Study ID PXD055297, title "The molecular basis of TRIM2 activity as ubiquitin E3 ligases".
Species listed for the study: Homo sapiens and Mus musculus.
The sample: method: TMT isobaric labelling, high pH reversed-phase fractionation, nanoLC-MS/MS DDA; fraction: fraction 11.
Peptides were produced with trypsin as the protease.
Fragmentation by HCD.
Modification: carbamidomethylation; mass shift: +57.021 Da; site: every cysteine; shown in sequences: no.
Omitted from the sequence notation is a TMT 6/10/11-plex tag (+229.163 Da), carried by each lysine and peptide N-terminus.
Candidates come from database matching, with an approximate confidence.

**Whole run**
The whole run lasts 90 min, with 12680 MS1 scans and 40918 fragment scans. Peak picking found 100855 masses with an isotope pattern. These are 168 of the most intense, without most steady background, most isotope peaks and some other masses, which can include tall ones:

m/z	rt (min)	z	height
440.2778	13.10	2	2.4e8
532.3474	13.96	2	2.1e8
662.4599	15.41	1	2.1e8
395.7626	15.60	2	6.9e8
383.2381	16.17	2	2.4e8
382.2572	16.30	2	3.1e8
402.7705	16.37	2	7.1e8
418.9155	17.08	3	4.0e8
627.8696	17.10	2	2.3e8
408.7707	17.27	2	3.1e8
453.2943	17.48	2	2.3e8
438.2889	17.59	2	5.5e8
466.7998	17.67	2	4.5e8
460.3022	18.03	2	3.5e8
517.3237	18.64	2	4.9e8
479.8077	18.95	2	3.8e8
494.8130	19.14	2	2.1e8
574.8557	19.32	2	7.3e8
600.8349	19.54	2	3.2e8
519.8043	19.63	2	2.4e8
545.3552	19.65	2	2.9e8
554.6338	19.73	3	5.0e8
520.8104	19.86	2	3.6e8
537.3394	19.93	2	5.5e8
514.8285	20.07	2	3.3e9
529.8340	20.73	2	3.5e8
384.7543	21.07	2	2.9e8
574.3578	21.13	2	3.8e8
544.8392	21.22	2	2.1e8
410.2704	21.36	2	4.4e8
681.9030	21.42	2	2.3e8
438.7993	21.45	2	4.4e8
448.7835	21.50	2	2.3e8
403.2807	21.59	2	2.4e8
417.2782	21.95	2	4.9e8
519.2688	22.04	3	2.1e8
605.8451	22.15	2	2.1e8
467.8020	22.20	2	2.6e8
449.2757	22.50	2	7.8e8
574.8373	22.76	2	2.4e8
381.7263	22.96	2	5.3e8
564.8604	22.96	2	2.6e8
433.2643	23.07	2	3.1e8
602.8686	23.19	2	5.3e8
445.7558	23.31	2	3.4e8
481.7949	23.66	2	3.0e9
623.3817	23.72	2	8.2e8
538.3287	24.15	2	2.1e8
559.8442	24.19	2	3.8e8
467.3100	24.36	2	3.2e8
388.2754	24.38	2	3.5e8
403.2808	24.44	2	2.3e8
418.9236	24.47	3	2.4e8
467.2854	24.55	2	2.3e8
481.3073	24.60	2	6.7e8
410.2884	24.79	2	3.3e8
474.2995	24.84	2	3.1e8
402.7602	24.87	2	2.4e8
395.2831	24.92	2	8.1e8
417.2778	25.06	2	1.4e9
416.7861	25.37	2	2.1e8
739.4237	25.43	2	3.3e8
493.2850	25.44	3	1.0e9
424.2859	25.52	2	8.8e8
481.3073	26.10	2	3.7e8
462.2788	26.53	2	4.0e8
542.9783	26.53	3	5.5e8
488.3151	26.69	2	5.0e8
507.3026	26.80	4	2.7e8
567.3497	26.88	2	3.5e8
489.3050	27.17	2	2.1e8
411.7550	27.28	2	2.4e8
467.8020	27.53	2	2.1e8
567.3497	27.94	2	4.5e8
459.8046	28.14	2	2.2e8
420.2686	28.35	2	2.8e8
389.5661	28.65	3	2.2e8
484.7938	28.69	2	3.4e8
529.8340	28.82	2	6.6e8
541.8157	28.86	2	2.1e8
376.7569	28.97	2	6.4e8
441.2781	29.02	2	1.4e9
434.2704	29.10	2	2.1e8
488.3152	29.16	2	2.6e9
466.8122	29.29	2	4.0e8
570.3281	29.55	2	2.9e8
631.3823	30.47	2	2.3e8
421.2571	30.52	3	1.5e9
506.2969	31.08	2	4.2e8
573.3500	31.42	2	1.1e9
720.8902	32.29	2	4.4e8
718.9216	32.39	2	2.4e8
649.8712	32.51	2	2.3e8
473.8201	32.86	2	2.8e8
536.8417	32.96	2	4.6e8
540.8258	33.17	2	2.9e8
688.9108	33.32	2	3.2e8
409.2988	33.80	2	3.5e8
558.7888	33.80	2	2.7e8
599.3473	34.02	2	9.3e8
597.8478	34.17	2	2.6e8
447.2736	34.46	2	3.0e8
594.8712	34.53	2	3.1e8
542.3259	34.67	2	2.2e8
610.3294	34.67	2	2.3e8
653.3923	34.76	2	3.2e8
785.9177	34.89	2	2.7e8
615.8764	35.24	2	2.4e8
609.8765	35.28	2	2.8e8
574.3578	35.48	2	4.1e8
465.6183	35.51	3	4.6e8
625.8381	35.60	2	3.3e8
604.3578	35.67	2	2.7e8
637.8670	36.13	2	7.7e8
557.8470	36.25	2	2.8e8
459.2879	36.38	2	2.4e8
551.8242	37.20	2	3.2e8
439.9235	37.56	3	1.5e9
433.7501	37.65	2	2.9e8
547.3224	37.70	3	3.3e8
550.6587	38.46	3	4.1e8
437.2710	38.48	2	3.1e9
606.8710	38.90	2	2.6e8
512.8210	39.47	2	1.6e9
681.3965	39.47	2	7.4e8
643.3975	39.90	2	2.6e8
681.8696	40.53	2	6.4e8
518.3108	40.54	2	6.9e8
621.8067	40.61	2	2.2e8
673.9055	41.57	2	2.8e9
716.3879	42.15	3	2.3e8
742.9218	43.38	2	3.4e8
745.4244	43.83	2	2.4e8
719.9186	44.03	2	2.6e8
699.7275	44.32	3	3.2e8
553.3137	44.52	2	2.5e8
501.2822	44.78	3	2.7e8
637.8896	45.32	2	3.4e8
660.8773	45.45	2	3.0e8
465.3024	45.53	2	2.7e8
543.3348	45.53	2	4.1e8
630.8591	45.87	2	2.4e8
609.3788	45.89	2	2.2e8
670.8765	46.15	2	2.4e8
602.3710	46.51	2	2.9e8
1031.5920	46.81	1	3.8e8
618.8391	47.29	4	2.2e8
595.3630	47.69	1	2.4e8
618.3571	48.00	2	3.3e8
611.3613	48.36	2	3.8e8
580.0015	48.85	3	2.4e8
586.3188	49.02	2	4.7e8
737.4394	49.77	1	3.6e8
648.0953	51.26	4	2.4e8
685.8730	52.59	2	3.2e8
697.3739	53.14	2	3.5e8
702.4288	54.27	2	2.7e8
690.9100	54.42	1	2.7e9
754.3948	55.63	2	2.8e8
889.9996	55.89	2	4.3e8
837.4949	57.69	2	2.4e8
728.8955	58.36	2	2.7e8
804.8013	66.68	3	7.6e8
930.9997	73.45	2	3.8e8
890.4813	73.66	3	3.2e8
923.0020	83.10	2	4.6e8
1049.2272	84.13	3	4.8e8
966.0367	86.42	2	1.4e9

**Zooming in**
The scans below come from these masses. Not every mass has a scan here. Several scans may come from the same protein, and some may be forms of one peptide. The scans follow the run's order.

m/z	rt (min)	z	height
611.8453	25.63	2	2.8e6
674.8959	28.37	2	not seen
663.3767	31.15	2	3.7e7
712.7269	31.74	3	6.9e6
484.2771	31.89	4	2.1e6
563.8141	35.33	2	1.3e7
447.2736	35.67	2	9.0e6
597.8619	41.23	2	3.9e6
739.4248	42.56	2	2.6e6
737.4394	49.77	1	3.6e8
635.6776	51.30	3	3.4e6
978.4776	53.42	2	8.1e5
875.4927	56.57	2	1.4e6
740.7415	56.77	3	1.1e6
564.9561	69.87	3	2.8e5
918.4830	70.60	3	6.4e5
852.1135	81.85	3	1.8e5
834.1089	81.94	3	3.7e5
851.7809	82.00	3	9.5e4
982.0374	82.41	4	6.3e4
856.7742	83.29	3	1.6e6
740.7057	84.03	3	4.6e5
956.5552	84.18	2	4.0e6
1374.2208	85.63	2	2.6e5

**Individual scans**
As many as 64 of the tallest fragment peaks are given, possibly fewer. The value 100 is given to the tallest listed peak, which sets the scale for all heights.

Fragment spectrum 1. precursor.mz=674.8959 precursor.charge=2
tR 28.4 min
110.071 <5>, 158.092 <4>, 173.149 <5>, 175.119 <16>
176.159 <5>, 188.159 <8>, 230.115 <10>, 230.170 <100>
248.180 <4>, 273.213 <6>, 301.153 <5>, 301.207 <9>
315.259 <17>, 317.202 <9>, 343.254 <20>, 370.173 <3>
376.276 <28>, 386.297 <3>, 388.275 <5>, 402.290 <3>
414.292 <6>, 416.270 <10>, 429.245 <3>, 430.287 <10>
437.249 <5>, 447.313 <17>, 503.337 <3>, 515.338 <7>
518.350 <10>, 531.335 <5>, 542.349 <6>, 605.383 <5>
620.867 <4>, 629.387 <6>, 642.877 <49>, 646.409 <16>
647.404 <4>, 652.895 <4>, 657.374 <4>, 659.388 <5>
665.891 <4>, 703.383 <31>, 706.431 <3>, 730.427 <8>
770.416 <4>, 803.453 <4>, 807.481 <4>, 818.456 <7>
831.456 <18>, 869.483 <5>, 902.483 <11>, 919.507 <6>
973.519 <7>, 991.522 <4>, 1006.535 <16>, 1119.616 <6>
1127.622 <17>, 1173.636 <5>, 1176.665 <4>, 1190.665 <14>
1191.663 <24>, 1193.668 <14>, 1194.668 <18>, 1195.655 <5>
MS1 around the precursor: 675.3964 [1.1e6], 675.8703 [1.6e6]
Fragment ions:
* 376.276 = y1 +K
* 447.313 = y2 +A
* 518.350 = y3 +A
* 646.409 = y4 +Q
* 818.456 = y6 +GD
* 919.507 = y7 +T
* 1006.535 = y8 +S
* 343.254 = b1 +L
* 430.287 = b2 +S
* 531.335 = b3 +T
* 703.383 = b5 +GD
* 902.483 = b7 +QA
* 973.519 = b8 +A
* 629.387 = y4-NH3
* 315.259 = a1
* 402.290 = a2
* 503.337 = a3
* 665.891 = precursor-H2O(2+)
* 230.170 = whole tag
Best match: LSTGDQAAK
Confidence: very strong, 99%

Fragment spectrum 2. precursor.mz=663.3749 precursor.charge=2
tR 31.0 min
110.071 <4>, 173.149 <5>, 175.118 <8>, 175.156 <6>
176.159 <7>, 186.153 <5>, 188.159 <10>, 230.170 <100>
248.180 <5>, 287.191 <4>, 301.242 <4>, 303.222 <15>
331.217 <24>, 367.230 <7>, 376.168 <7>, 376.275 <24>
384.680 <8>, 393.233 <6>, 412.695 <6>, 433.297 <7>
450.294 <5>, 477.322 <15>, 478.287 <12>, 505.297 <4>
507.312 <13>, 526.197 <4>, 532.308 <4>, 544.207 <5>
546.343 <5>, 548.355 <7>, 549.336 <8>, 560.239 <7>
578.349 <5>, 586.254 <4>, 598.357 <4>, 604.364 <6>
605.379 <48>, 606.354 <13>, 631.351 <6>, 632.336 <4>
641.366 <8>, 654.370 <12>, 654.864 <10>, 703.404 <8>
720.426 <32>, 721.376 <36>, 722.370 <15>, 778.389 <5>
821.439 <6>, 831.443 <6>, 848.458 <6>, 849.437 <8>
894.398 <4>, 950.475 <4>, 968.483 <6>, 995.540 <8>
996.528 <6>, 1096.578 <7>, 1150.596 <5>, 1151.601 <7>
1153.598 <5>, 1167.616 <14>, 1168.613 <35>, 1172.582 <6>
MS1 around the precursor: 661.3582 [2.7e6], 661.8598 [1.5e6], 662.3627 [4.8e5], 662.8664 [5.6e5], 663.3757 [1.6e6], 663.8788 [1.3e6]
Fragment ions:
* 376.275 = y1 +K
* 477.322 = y2 +T
* 548.355 = y3 +A
* 605.379 = y4 +G
* 848.458 = y6 +QD
* 995.540 = y7 +F
* 331.217 = b1 +T
* 478.287 = b2 +F
* 606.354 = b3 +Q
* 721.376 = b4 +D
* 778.389 = b5 +G
* 849.437 = b6 +A
* 950.475 = b7 +T
* 831.443 = y6-NH3
* 303.222 = a1
* 450.294 = a2
* 578.349 = a3
* 821.439 = a6
* 654.370 = precursor-H2O(2+)
* 654.864 = precursor-NH3(2+)
* 230.170 = whole tag
Best match: TFQDGATK
Confidence: very strong, 99%

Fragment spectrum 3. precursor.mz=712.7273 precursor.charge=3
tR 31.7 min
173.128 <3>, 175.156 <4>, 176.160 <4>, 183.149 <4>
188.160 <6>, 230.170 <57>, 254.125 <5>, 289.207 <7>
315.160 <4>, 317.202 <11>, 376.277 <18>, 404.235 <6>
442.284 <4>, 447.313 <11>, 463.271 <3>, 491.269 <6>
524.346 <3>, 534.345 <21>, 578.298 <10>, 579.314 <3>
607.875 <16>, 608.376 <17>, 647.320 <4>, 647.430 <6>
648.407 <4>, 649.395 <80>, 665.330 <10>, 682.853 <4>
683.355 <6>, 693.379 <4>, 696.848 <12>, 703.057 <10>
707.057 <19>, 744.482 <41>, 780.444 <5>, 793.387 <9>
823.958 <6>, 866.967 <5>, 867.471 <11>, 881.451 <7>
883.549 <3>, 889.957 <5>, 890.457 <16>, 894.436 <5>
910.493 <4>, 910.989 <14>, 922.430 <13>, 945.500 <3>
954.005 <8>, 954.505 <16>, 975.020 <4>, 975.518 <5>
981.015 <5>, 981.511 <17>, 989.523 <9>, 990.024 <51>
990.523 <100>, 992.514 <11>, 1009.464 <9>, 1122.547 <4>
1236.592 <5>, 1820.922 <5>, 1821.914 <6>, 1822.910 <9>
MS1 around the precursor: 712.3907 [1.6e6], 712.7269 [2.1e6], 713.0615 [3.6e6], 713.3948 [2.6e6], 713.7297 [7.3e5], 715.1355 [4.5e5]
Fragment ions:
* 376.277 = y1 +K
* 447.313 = y2 +A
* 534.345 = y3 +S
* 647.430 = y4 +L
* 744.482 = y5 +P
* 607.875 = y9(2+)
* 866.967 = y14(2+)
* 910.493 = y15(2+) +S
* 317.202 = b1 +S
* 404.235 = b2 +S
* 491.269 = b3 +S
* 578.298 = b4 +S
* 665.330 = b5 +S
* 793.387 = b6 +Q
* 922.430 = b7 +E
* 1009.464 = b8 +S
* 1122.547 = b9 +L
* 1236.592 = b10 +N
* 696.848 = b11(2+) +R
* 883.549 = y6-NH3
* 442.284 = y6-NH3(2+)
* 647.320 = b5-H2O
* 289.207 = a1
* 463.271 = a3
* 894.436 = a7
* 707.057 = precursor-NH3(3+)
* 230.170 = whole tag
* 608.376 = y9(2+) M+1
Best match: SSSSSQESLNRPLSAK
Confidence: very strong, 99%

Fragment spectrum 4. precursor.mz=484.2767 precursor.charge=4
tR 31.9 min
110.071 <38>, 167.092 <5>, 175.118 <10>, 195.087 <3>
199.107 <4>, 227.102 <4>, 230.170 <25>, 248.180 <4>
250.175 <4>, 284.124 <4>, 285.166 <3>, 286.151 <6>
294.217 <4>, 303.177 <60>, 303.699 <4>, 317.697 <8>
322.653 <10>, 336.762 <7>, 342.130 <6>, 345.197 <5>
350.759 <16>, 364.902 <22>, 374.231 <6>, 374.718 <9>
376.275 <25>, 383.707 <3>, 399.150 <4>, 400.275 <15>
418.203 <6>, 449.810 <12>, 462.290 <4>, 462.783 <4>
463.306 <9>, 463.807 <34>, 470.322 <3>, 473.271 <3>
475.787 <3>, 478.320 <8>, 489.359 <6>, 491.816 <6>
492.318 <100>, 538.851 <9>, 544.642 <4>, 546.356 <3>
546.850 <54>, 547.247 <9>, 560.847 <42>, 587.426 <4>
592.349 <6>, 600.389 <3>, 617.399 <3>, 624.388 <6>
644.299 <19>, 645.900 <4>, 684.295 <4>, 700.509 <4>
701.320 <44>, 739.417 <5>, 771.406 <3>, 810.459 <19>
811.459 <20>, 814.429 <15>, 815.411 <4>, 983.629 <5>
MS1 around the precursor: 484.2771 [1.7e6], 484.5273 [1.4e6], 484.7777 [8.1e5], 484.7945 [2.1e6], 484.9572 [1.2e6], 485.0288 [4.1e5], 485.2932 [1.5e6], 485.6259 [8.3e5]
Fragment ions:
* 175.118 = y1 +R
* 303.177 = y2 +Q
* 418.203 = y3 +D
* 547.247 = y4 +E
* 644.299 = y5 +P
* 322.653 = y5(2+)
* 701.320 = y6 +G
* 587.426 = b1 +K
* 294.217 = b1(2+)
* 700.509 = b2 +L
* 350.759 = b2(2+)
* 463.807 = b4(2+) +PE
* 983.629 = b5 +G
* 492.318 = b5(2+)
* 560.847 = b6(2+) +H
* 374.231 = b6(3+)
* 645.900 = b8(2+) +LG
* 544.642 = b11(3+) +PED
* 285.166 = y2-H2O
* 286.151 = y2-NH3
* 684.295 = y6-NH3
* 167.092 = GH-CO internal
* 195.087 = GH internal
* 199.107 = PE-CO internal
* 227.102 = PE internal
* 284.124 = PEG internal
* 342.130 = PED internal
* 399.150 = GPED internal
* 110.071 = imm(H)
* 230.170 = whole tag
Best match: KLPEGHLGPEDQR
Confidence: very strong, 99%

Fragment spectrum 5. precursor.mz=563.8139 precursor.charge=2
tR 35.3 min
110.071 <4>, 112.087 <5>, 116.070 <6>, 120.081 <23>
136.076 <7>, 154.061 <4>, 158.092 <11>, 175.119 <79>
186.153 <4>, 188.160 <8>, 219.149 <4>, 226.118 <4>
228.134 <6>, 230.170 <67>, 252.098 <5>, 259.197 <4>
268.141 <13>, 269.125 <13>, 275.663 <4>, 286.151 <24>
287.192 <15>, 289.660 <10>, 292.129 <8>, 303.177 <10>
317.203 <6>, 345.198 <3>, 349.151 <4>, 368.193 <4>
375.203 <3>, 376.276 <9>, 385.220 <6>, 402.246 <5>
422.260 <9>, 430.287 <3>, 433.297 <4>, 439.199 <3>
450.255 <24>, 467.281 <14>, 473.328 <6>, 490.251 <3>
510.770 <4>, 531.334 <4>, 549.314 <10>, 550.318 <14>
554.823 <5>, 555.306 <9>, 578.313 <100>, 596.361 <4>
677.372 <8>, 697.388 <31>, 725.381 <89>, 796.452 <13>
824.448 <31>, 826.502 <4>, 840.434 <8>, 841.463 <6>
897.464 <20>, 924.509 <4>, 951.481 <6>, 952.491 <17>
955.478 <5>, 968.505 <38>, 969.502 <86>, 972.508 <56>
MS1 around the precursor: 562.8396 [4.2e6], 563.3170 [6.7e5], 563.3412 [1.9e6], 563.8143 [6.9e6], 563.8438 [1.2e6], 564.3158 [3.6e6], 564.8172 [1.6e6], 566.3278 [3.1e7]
Fragment ions:
* 175.119 = y1 +R
* 303.177 = y2 +Q
* 402.246 = y3 +V
* 549.314 = y4 +F
* 677.372 = y5 +Q
* 840.434 = y6 +Y
* 287.192 = b1 +G
* 450.255 = b2 +Y
* 578.313 = b3 +Q
* 725.381 = b4 +F
* 824.448 = b5 +V
* 158.092 = y1-NH3
* 286.151 = y2-NH3
* 385.220 = y3-NH3
* 259.197 = a1
* 422.260 = a2
* 550.318 = a3
* 697.388 = a4
* 796.452 = a5
* 555.306 = precursor-NH3(2+)
* 228.134 = VQ internal
* 292.129 = YQ internal
* 375.203 = QFV internal
* 439.199 = YQF internal
* 112.087 = imm(R-NH3)
* 120.081 = imm(F)
* 136.076 = imm(Y)
* 230.170 = whole tag
Best match: GYQFVQR
Confidence: very strong, 99%

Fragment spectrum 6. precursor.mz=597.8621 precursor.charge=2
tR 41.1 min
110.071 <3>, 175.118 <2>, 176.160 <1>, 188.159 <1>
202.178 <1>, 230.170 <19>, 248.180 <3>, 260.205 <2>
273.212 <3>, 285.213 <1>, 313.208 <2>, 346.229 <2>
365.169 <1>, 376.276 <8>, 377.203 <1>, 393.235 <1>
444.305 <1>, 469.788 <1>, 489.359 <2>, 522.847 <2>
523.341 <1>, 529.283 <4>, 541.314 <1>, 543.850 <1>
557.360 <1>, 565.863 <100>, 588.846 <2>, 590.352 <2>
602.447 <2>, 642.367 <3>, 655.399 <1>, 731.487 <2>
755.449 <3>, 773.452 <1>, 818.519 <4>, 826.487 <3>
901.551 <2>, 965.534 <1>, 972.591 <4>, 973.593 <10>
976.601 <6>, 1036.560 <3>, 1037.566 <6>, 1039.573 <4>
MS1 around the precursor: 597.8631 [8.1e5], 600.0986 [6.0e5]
Fragment ions: none made
Best match: not identified

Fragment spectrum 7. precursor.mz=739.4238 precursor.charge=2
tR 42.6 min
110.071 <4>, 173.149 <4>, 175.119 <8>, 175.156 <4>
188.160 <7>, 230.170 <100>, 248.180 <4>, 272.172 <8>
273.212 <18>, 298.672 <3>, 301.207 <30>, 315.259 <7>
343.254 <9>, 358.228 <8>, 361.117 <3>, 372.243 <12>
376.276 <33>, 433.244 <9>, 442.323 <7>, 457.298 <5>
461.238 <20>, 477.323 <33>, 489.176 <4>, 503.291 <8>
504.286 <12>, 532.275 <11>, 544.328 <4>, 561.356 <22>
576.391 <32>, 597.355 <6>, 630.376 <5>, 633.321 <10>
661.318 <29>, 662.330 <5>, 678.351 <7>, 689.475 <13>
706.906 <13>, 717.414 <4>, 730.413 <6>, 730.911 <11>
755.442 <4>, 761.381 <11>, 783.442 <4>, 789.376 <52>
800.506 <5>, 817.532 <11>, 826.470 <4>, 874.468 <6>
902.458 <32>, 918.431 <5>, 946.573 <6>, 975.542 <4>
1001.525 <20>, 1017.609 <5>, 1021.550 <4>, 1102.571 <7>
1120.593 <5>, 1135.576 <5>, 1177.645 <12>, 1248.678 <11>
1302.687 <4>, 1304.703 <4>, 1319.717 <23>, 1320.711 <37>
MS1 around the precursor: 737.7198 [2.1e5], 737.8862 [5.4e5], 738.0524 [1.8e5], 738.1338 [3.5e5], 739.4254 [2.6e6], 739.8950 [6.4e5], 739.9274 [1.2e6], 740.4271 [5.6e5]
Fragment ions:
* 376.276 = y1 +K
* 477.323 = y2 +T
* 576.391 = y3 +V
* 689.475 = y4 +I
* 817.532 = y5 +Q
* 946.573 = y6 +E
* 1017.609 = y7 +A
* 1177.645 = y8 +C
* 301.207 = b1 +A
* 461.238 = b2 +C
* 532.275 = b3 +A
* 661.318 = b4 +E
* 789.376 = b5 +Q
* 902.458 = b6 +I
* 1001.525 = b7 +V
* 1102.571 = b8 +T
* 800.506 = y5-NH3
* 273.212 = a1
* 433.244 = a2
* 633.321 = a4
* 761.381 = a5
* 874.468 = a6
* 730.911 = precursor-NH3(2+)
* 361.117 = CAE internal
* 489.176 = CAEQ internal
* 230.170 = whole tag
Best match: ACAEQIVTK
Confidence: very strong, 99%

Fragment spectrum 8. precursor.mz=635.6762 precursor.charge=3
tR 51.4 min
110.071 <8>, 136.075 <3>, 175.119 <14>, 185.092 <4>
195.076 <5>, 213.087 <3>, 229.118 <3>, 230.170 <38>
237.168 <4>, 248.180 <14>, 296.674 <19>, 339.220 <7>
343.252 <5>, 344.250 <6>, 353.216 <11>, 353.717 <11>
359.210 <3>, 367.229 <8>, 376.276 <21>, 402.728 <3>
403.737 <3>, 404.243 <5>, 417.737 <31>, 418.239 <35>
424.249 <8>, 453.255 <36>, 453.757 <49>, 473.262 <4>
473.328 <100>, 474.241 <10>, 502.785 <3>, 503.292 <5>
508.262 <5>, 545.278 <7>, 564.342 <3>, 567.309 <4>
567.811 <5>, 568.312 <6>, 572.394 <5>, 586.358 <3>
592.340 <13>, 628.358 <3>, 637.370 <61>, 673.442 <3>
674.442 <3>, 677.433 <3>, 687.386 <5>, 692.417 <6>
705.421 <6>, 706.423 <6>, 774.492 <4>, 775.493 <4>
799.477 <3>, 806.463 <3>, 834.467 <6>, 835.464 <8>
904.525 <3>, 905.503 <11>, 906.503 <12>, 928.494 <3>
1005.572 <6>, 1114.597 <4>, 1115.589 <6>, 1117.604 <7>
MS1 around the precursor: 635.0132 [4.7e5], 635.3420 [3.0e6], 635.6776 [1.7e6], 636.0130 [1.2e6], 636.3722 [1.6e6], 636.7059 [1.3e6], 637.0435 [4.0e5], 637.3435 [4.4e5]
Fragment ions: none made
Best match: none found

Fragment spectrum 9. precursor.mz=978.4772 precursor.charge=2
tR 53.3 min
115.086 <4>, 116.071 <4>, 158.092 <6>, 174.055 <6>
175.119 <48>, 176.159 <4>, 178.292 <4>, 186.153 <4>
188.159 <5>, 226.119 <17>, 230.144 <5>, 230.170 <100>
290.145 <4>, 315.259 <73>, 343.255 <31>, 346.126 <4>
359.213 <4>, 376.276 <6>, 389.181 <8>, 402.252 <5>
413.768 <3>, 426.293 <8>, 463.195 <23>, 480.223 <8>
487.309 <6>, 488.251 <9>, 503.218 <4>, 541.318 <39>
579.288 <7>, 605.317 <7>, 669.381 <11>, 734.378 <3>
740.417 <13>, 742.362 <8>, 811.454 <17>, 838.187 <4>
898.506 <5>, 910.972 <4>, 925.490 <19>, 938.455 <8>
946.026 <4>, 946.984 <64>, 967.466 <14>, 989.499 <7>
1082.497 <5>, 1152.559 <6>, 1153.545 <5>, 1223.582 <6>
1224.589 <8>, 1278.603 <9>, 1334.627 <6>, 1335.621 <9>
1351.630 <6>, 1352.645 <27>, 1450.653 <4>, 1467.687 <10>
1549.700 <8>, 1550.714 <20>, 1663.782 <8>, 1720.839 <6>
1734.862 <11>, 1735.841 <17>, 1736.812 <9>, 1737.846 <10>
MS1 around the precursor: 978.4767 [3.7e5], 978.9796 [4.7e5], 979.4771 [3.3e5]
Fragment ions:
* 175.119 = y1 +R
* 290.145 = y2 +D
* 480.223 = y3 +W[Trp->Kynurenin]
* 579.288 = y4 +V
* 742.362 = y5 +Y
* 967.466 = y7 +PQ
* 1152.559 = y9 +AN
* 1223.582 = y10 +A
* 1351.630 = y11 +Q
* 343.255 = b1 +I
* 605.317 = b3 +M[Oxidation]D
* 989.499 = b7
* 158.092 = y1-NH3
* 463.195 = y3-NH3
* 1334.627 = y11-NH3
* 1549.700 = y13-CH4SO
* 426.293 = b2-CH4SO
* 541.318 = b3-CH4SO
* 669.381 = b4-CH4SO
* 740.417 = b5-CH4SO
* 811.454 = b6-CH4SO
* 925.490 = b7-CH4SO
* 315.259 = a1
* 389.181 = PQY internal
* 488.251 = PQYV internal
* 230.170 = whole tag
* 1224.589 = y10 M+1
* 1335.621 = y11-NH3 M+1
Best match: IM[Oxidation]DQAANPQYVW[Trp->Kynurenin]DR
Confidence: strong, 90%

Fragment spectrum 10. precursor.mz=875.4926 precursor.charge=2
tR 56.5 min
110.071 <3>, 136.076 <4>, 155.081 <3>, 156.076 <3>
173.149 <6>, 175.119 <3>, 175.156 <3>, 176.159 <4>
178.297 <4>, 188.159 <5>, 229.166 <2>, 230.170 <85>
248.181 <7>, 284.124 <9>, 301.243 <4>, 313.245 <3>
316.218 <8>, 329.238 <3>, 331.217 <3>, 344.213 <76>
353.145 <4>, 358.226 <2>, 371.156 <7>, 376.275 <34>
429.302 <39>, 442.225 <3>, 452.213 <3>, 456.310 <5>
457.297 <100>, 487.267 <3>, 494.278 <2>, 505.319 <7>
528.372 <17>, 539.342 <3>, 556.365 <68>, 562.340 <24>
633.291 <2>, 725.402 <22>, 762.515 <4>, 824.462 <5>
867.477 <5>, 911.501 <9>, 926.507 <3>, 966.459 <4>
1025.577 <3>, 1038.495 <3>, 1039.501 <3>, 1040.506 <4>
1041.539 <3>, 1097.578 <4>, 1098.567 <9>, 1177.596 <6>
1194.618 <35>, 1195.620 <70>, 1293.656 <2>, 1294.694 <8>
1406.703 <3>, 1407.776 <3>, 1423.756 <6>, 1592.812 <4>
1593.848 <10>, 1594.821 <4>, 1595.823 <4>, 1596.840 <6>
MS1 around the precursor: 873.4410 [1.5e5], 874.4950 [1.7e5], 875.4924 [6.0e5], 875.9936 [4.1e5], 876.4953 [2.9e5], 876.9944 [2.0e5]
Fragment ions:
* 376.275 = y1 +K
* 505.319 = y2 +E
* 562.340 = y3 +G
* 725.402 = y4 +Y
* 911.501 = y6 +SV
* 1194.618 = y9 +PGE
* 344.213 = b1 +N
* 457.297 = b2 +L
* 556.365 = b3 +V
* 926.507 = b7
* 1025.577 = b8 +V
* 1177.596 = y9-NH3
* 539.342 = b3-NH3
* 316.218 = a1
* 429.302 = a2
* 528.372 = a3
* 155.081 = PG internal
* 284.124 = PGE internal
* 371.156 = PGES internal
* 633.291 = PGESVY internal
* 136.076 = imm(Y)
* 230.170 = whole tag
Best match: NLVPGESVYGEK
Confidence: very strong, 99%

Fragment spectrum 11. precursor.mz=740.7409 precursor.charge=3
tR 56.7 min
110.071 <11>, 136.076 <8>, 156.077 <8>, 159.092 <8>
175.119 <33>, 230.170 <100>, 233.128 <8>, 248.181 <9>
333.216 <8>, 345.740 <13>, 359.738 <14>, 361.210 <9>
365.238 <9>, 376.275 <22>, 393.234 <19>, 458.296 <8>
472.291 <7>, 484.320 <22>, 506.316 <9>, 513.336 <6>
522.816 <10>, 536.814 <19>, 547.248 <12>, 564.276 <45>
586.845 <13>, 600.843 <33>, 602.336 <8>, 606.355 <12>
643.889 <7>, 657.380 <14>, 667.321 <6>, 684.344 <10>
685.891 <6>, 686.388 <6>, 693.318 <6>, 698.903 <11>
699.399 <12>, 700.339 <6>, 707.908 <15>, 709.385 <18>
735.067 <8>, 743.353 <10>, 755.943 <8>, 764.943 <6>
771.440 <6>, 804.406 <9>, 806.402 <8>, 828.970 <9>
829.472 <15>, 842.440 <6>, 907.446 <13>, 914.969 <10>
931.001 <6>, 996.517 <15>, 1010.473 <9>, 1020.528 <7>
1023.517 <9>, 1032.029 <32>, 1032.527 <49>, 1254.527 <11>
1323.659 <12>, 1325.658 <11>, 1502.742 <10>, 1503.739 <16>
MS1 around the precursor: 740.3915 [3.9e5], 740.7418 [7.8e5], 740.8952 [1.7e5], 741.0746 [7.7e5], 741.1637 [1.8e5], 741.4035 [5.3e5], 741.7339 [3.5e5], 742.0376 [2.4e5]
Fragment ions:
* 175.119 = y1 +R
* 564.276 = y4 +PYE
* 693.318 = y5 +E
* 806.402 = y6 +L
* 907.446 = y7 +T
* 1020.528 = y8 +L
* 1502.742 = y12
* 361.210 = b1 +M
* 359.738 = b2(2+) +K
* 472.291 = b4(2+) +PQ
* 536.814 = b5(2+) +E
* 600.843 = b6(2+) +Q
* 657.380 = b7(2+) +L
* 707.908 = b8(2+) +T
* 828.970 = b10(2+) +LE
* 547.248 = y4-NH3
* 698.903 = b8-H2O(2+)
* 699.399 = b8-NH3(2+)
* 755.943 = b9-NH3(2+)
* 333.216 = a1
* 735.067 = precursor-NH3(3+)
* 136.076 = imm(Y)
* 230.170 = whole tag
* 829.472 = b10(2+) M+1
* 1503.739 = y12 M+1
Best match: MKPQEQLTLEPYER
Confidence: very strong, 99%

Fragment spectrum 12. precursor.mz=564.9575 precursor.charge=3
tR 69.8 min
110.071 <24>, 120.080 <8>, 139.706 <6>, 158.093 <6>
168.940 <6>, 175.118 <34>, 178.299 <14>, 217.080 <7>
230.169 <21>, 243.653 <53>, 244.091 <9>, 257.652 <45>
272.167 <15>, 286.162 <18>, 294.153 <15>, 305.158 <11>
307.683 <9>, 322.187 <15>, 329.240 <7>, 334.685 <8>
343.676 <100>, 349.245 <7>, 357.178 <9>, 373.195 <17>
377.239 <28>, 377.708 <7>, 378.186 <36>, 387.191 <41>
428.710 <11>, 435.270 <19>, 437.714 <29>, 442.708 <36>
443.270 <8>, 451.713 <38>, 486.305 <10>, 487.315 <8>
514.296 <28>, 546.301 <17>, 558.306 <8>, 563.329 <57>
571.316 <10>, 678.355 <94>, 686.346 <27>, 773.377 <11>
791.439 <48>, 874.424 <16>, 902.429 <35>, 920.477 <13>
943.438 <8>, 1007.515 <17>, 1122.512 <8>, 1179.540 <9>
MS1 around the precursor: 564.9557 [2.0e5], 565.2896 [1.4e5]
Fragment ions:
* 175.118 = y1 +R
* 322.187 = y2 +F
* 435.270 = y3 +L
* 563.329 = y4 +Q
* 678.355 = y5 +D
* 791.439 = y6 +I
* 920.477 = y7 +E
* 1007.515 = y8 +S
* 377.239 = b1 +F
* 514.296 = b2 +H
* 257.652 = b2(2+)
* 571.316 = b3 +G
* 286.162 = b3(2+)
* 686.346 = b4 +D
* 343.676 = b4(2+)
* 773.377 = b5 +S
* 387.191 = b5(2+)
* 451.713 = b6(2+) +E
* 158.093 = y1-NH3
* 305.158 = y2-NH3
* 546.301 = y4-NH3
* 378.186 = b5-H2O(2+)
* 442.708 = b6-H2O(2+)
* 349.245 = a1
* 486.305 = a2
* 217.080 = SE internal
* 244.091 = DQ internal
* 357.178 = IDQ internal
* 110.071 = imm(H)
* 120.080 = imm(F)
* 230.169 = whole tag
Best match: FHGDSEIDQLFR
Confidence: very strong, 99%

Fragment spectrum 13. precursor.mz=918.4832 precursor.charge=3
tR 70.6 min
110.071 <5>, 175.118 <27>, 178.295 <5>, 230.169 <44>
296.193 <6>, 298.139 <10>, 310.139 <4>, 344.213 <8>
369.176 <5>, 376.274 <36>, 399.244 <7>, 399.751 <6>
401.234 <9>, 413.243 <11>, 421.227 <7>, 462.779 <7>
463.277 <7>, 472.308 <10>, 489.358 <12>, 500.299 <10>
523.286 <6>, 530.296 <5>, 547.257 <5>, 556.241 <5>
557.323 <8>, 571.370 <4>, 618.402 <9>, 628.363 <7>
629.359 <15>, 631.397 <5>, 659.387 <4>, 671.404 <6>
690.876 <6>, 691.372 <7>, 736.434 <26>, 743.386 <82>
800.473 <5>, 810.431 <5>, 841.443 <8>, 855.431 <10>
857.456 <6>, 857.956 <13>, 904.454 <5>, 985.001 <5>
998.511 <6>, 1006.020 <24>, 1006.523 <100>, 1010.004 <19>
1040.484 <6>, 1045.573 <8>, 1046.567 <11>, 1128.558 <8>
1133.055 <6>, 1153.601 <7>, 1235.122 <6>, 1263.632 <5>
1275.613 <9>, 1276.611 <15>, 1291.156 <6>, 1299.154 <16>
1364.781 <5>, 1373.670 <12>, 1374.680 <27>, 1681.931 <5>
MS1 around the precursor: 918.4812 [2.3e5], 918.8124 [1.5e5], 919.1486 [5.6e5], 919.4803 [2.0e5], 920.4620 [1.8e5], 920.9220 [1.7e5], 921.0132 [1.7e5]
Fragment ions:
* 175.118 = y1 +R
* 736.434 = y6
* 1045.573 = y9 +PPD
* 523.286 = y9(2+)
* 857.456 = y15(2+)
* 1006.020 = y18(2+) +PAE
* 344.213 = b2 +GG
* 401.234 = b3 +G
* 500.299 = b4 +V
* 557.323 = b5 +G
* 628.363 = b6 +A
* 743.386 = b7 +D
* 690.876 = b13(2+)
* 472.308 = a4
* 298.139 = PAE internal
* 310.139 = PPD internal
* 369.176 = PAEA internal
* 230.169 = whole tag
* 691.372 = b13(2+) M+1
Best match: GGGVGADPAEALRPACPPDYTLALR
Confidence: very strong, 99%

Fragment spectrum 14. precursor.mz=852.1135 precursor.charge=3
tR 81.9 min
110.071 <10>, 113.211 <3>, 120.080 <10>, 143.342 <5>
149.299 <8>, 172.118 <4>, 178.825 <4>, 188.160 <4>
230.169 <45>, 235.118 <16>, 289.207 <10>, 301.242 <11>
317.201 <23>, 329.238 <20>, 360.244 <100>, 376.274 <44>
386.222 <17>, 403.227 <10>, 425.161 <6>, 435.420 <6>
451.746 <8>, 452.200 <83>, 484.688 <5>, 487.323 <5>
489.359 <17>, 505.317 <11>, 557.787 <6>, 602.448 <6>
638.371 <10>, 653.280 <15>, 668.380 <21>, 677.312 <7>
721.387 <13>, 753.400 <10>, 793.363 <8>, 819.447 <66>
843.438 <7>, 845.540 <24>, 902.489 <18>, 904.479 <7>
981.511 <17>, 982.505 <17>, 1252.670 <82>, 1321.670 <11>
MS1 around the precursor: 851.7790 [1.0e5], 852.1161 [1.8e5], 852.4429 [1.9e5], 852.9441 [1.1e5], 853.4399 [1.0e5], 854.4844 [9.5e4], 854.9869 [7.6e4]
Fragment ions:
* 376.274 = y1 +K
* 505.317 = y2 +E
* 668.380 = y3 +Y
* 403.227 = y4(2+) +H
* 902.489 = y5 +P
* 451.746 = y5(2+)
* 557.787 = y7(2+) +PD
* 329.238 = b1 +V
* 638.371 = b4 +PPD
* 753.400 = b5 +D
* 981.511 = b7 +LD
* 301.242 = a1
* 653.280 = PPDDLD internal
* 110.071 = imm(H)
* 120.080 = imm(F)
* 230.169 = whole tag
Best match: VPPDDLDLFPTPDPHYEK via the M+1 peak
Confidence: very strong, 99%

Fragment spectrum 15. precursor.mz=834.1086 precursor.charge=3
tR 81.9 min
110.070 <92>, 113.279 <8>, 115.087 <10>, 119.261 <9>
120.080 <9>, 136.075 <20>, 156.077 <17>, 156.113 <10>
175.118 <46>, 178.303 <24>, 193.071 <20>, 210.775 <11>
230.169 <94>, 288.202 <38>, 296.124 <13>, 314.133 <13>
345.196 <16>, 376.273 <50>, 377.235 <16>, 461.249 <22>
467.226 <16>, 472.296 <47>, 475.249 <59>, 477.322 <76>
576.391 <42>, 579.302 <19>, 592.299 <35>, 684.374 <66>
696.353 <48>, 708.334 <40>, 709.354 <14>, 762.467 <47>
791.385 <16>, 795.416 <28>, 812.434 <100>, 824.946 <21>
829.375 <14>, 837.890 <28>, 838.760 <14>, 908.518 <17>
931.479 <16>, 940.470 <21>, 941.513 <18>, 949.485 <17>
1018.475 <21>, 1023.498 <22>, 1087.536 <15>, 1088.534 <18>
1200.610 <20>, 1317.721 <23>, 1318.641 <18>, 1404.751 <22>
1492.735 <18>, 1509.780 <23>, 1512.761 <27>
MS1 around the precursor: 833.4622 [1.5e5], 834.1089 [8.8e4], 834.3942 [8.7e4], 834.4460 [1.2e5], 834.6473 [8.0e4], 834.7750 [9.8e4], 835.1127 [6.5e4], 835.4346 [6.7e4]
Fragment ions:
* 376.273 = y1 +K
* 477.322 = y2 +T
* 576.391 = y3 +V
* 762.467 = y4 +W
* 1317.721 = y9
* 1404.751 = y10 +S
* 472.296 = b2 +EL
* 684.374 = b4 +PD
* 812.434 = b5 +Q
* 949.485 = b6 +H
* 475.249 = b6(2+)
* 592.299 = b8(2+) +FS
* 931.479 = b6-H2O
* 296.124 = PSE-H2O internal
* 314.133 = PSE internal
* 110.070 = imm(H)
* 120.080 = imm(F)
* 230.169 = whole tag
Best match: ELPDQHFSPSELEWVTK
Confidence: very strong, 99%

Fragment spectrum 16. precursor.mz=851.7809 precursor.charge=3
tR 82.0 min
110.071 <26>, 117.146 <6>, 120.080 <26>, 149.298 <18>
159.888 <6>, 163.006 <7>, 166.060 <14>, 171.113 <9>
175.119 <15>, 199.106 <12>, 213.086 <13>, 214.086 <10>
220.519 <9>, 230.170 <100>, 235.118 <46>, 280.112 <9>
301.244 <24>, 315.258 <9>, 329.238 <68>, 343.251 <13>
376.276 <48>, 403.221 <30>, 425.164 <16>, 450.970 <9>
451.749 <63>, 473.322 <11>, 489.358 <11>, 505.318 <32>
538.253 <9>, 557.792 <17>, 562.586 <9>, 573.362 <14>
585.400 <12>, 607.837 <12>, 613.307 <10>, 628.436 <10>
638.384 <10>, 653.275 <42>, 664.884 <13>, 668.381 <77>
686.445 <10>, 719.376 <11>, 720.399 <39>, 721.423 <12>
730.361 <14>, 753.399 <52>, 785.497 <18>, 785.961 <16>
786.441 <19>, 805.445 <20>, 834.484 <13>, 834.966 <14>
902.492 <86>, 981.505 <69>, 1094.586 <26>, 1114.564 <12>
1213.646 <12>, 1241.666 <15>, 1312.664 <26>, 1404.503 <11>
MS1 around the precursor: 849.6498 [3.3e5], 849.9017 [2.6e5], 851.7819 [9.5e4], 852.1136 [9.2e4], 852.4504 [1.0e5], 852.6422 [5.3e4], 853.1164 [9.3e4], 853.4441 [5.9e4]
Fragment ions:
* 376.276 = y1 +K
* 505.318 = y2 +E
* 668.381 = y3 +Y
* 805.445 = y4 +H
* 403.221 = y4(2+)
* 902.492 = y5 +P
* 451.749 = y5(2+)
* 1114.564 = y7 +PD
* 557.792 = y7(2+)
* 1312.664 = y9 +PT
* 730.361 = y10(2+) +F
* 329.238 = b1 +V
* 638.384 = b4 +PPD
* 753.399 = b5 +D
* 981.505 = b7 +LD
* 1094.586 = b8 +L
* 1241.666 = b9 +F
* 301.244 = a1
* 171.113 = PT-CO internal
* 199.106 = PT internal
* 213.086 = PD internal
* 235.118 = PH internal
* 425.164 = PPDD internal
* 538.253 = PPDDL internal
* 653.275 = PPDDLD internal
* 110.071 = imm(H)
* 120.080 = imm(F)
* 230.170 = whole tag
Best match: VPPDDLDLFPTPDPHYEK
Confidence: very strong, 99%

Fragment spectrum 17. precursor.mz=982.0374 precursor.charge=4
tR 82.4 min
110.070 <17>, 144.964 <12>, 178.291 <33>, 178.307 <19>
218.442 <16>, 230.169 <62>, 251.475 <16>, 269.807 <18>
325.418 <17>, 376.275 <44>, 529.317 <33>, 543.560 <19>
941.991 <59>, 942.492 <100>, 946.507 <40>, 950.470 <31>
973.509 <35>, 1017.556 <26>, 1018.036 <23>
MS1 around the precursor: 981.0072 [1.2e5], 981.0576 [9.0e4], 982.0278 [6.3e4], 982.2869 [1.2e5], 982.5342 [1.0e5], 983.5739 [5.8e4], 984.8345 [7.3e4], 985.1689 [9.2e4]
Fragment ions: none made
Best match: none found

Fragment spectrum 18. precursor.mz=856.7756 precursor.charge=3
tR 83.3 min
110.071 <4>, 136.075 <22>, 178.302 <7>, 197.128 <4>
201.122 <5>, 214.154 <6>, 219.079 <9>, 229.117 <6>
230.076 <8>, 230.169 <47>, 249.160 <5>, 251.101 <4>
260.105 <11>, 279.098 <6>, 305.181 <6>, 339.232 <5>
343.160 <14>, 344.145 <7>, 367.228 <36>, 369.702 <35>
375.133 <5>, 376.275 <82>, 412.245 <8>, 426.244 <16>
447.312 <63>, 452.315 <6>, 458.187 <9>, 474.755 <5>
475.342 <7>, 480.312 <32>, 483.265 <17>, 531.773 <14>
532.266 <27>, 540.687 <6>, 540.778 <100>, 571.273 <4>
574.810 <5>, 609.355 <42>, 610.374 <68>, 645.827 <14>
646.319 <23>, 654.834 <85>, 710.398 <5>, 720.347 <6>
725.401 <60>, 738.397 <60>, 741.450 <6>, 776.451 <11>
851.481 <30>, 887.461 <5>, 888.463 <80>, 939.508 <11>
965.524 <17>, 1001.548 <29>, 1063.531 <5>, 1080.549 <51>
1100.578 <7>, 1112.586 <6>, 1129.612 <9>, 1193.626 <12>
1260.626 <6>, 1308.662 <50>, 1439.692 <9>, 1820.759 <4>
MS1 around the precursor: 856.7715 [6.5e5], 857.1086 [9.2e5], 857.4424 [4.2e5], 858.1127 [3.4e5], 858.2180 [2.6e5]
Fragment ions:
* 376.275 = y1 +K
* 447.312 = y2 +A
* 610.374 = y3 +Y
* 725.401 = y4 +D
* 888.463 = y5 +Y
* 1001.548 = y6 +L
* 1129.612 = y7 +Q
* 367.228 = b1 +H
* 480.312 = b2 +I
* 609.355 = b3 +E
* 305.181 = b3(2+)
* 738.397 = b4 +E
* 369.702 = b4(2+)
* 851.481 = b5 +L
* 426.244 = b5(2+)
* 965.524 = b6 +N
* 483.265 = b6(2+)
* 1080.549 = b7 +D
* 540.778 = b7(2+)
* 1193.626 = b8 +L
* 1308.662 = b9 +D
* 654.834 = b9(2+)
* 1439.692 = b10 +M
* 720.347 = b10(2+)
* 1112.586 = y7-NH3
* 474.755 = b6-NH3(2+)
* 1063.531 = b7-NH3
* 531.773 = b7-H2O(2+)
* 532.266 = b7-NH3(2+)
* 645.827 = b9-H2O(2+)
* 646.319 = b9-NH3(2+)
* 339.232 = a1
* 452.315 = a2
* 710.398 = a4
* 201.122 = DL-CO internal
* 229.117 = DL internal
* 230.076 = ND internal
* 251.101 = YD-CO internal
* 260.105 = MQ internal
* 279.098 = YD internal
* 343.160 = LND internal
* 344.145 = DLD internal
* 375.133 = DMQ internal
* 458.187 = NDLD internal
* 110.071 = imm(H)
* 136.075 = imm(Y)
* 230.169 = whole tag
Best match: HIEELNDLDMQLYDYAK
Confidence: very strong, 99%

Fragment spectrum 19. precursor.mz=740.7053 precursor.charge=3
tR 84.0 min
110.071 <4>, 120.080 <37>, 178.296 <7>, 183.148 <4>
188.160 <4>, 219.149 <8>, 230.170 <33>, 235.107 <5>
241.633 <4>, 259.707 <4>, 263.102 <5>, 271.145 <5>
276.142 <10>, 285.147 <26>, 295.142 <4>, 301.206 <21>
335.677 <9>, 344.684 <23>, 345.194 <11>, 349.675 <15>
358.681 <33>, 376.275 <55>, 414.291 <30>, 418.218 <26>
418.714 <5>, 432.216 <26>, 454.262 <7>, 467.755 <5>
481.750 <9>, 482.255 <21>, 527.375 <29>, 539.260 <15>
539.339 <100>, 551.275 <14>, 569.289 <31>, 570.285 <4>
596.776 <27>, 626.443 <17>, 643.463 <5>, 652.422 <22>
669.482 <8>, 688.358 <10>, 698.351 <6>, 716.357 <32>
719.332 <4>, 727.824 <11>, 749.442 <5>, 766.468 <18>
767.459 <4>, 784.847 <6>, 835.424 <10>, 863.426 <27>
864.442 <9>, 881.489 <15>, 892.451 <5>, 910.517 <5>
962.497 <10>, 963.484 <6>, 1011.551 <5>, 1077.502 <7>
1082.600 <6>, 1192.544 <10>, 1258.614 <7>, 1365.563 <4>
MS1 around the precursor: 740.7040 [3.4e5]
Fragment ions:
* 376.275 = y1 +K
* 539.339 = y2 +Y
* 652.422 = y3 +L
* 766.468 = y4 +N
* 881.489 = y5 +D
* 1258.614 = y8 +DDF
* 345.194 = b1 +D
* 482.255 = b2 +H
* 241.633 = b2(2+)
* 569.289 = b3 +S
* 285.147 = b3(2+)
* 716.357 = b4 +F
* 358.681 = b4(2+)
* 863.426 = b5 +F
* 432.216 = b5(2+)
* 962.497 = b6 +V
* 481.750 = b6(2+)
* 539.260 = b7(2+) +D
* 1192.544 = b8 +D
* 596.776 = b8(2+)
* 727.824 = b10(2+) +FD
* 784.847 = b11(2+) +N
* 749.442 = y4-NH3
* 551.275 = b3-H2O
* 276.142 = b3-H2O(2+)
* 698.351 = b4-H2O
* 349.675 = b4-H2O(2+)
* 454.262 = a2
* 688.358 = a4
* 835.424 = a5
* 235.107 = SF internal
* 263.102 = DF internal
* 295.142 = FF internal
* 110.071 = imm(H)
* 120.080 = imm(F)
* 230.170 = whole tag
Best match: DHSFFVDDFDNLYK
Confidence: very strong, 99%

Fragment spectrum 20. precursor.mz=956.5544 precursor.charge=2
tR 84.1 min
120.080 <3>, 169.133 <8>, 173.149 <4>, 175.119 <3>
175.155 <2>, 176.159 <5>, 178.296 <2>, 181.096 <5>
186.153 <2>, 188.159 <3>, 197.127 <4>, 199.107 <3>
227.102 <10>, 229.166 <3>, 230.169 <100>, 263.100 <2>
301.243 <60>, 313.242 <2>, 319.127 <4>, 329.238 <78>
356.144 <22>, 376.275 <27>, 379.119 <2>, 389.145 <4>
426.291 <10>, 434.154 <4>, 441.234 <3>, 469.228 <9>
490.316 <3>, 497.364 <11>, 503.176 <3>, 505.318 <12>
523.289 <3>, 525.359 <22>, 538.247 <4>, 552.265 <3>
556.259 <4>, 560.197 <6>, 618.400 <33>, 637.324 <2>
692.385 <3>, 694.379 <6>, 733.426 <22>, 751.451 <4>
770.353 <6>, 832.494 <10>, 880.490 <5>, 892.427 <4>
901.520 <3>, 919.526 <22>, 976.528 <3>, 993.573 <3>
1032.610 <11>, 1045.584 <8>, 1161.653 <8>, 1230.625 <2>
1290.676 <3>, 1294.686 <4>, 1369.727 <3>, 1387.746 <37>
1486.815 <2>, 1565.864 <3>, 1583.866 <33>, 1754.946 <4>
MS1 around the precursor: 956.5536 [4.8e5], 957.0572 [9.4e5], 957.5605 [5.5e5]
Fragment ions:
* 376.275 = y1 +K
* 505.318 = y2 +E
* 618.400 = y3 +L
* 733.426 = y4 +D
* 832.494 = y5 +V
* 919.526 = y6 +S
* 1032.610 = y7 +I
* 1161.653 = y8 +E
* 1387.746 = y10 +PE
* 694.379 = y10(2+)
* 1486.815 = y11 +V
* 1583.866 = y12 +P
* 329.238 = b1 +V
* 426.291 = b2 +P
* 525.359 = b3 +V
* 751.451 = b5 +PE
* 880.490 = b6 +E
* 993.573 = b7 +I
* 901.520 = y6-H2O
* 1369.727 = y10-H2O
* 1565.864 = y12-H2O
* 301.243 = a1
* 497.364 = a3
* 169.133 = PV-CO internal
* 197.127 = PV internal
* 199.107 = PE-CO internal
* 227.102 = PE internal
* 356.144 = PEE internal
* 469.228 = PEEI internal
* 552.265 = PVPEE internal
* 556.259 = PEEIS internal
* 230.169 = whole tag
Best match: VPVPEEISVDLEK
Confidence: very strong, 99%

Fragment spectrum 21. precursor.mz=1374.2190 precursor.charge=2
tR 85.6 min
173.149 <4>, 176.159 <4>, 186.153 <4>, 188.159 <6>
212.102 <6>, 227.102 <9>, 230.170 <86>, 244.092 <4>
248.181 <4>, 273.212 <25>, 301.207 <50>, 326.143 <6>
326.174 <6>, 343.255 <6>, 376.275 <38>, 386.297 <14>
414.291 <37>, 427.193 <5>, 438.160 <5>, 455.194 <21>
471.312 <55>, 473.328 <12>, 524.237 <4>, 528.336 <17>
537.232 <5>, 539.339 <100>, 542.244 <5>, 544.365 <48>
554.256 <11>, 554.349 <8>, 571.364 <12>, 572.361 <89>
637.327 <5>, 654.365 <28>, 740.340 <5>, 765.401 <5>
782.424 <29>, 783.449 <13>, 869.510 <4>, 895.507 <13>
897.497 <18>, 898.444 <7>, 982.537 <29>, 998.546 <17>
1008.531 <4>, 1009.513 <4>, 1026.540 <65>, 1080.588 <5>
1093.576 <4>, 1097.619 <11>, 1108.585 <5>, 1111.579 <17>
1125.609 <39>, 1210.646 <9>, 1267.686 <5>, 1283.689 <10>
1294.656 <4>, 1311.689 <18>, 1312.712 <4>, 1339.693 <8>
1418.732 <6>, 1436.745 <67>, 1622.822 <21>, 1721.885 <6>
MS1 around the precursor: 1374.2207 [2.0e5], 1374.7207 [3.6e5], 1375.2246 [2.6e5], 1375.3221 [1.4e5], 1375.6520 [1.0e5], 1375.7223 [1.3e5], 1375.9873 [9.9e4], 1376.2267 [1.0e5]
Fragment ions:
* 376.275 = y1 +K
* 539.339 = y2 +Y
* 654.365 = y3 +D
* 782.424 = y4 +Q
* 895.507 = y5 +L
* 982.537 = y6 +S
* 1111.579 = y7 +E
* 1210.646 = y8 +V
* 1339.693 = y9 +E
* 1436.745 = y10 +P
* 1622.822 = y11 +W
* 1721.885 = y12 +V
* 301.207 = b1 +A
* 414.291 = b2 +L
* 471.312 = b3 +G
* 572.361 = b4 +T
* 783.449 = b6 +PN
* 897.497 = b7 +N
* 1026.540 = b8 +E
* 1125.609 = b9 +V
* 1311.689 = b10 +W
* 765.401 = y4-NH3
* 1093.576 = y7-H2O
* 1418.732 = y10-H2O
* 554.349 = b4-H2O
* 1008.531 = b8-H2O
* 1009.513 = b8-NH3
* 1108.585 = b9-NH3
* 1294.656 = b10-NH3
* 273.212 = a1
* 386.297 = a2
* 544.365 = a4
* 998.546 = a8
* 1097.619 = a9
* 1283.689 = a10
* 212.102 = PN internal
* 227.102 = PE internal
* 244.092 = NE internal
* 326.143 = PNN internal
* 427.193 = TPNN internal
* 542.244 = PEVES internal
* 554.256 = PNNEV internal
* 740.340 = PNNEVW internal
* 230.170 = whole tag
Best match: ALGTPNNEVWPEVESLQDYK
Confidence: very strong, 99%

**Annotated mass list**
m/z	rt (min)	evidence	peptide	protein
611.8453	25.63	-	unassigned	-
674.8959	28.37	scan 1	LSTGDQAAK	Nlgn2 (or a close relative)
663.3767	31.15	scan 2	TFQDGATK	Clasp1 (or a close relative)
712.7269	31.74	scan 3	SSSSSQESLNRPLSAK	Clasp1
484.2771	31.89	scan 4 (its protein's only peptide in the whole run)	KLPEGHLGPEDQR	Adnp2 (rests on one peptide)
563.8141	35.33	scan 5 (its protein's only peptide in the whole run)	GYQFVQR	Rhot2 (rests on one peptide)
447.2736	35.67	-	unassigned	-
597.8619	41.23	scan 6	unassigned	-
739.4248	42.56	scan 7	ACAEQIVTK	Arhgef12
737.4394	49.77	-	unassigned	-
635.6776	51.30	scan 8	unassigned	-
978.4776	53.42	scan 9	IM[Oxidation]DQAANPQYVW[Trp->Kynurenin]DR	Clasp1
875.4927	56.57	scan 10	NLVPGESVYGEK	Fbl
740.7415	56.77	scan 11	MKPQEQLTLEPYER	Fbl
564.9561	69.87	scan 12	FHGDSEIDQLFR	Cdk1
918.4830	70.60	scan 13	GGGVGADPAEALRPACPPDYTLALR	Nlgn2
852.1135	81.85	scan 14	VPPDDLDLFPTPDPHYEK via the M+1 peak	Hs6st1
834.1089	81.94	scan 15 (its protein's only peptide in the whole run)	ELPDQHFSPSELEWVTK	Neurl4 (rests on one peptide)
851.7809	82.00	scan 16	VPPDDLDLFPTPDPHYEK	Hs6st1
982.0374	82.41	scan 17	unassigned	-
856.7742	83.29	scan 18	HIEELNDLDMQLYDYAK	Hs6st1
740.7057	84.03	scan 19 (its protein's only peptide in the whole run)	DHSFFVDDFDNLYK	Vit (rests on one peptide)
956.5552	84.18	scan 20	VPVPEEISVDLEK	Arhgef12
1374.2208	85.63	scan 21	ALGTPNNEVWPEVESLQDYK	Cdk1

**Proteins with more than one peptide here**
- Scans 1 and 13: 2 peptides of Neuroligin-2 (Nlgn2, Q69ZK9). These scans cover residues 222-230 and 751-775 of its 836 residues. 1 of the peptides could also come from a close relative.
- Scans 2, 3 and 9: 3 peptides of CLIP-associating protein 1 (Clasp1, Q80TV8). These scans cover residues 118-131, 555-570 and 1065-1072 of its 1535 residues. 1 of the peptides could also come from a close relative.
- Scans 7 and 20: 2 peptides of Rho guanine nucleotide exchange factor 12 (Arhgef12, Q8R4H2). These scans cover residues 438-450 and 517-525 of its 1543 residues.
- Scans 10 and 11: 2 peptides of rRNA 2'-O-methyltransferase fibrillarin (Fbl, P35550). These scans cover residues 116-127 and 297-310 of its 327 residues.
- Scans 12 and 21: 2 peptides of Cyclin-dependent kinase 1 (Cdk1, P11440). These scans cover residues 204-215 and 219-238 of its 297 residues.
- Scans 14, 16 and 18: 2 peptides of Heparan-sulfate 6-O-sulfotransferase 1 (Hs6st1, Q9QYK5). These scans cover residues 49-66 and 336-352 of its 411 residues.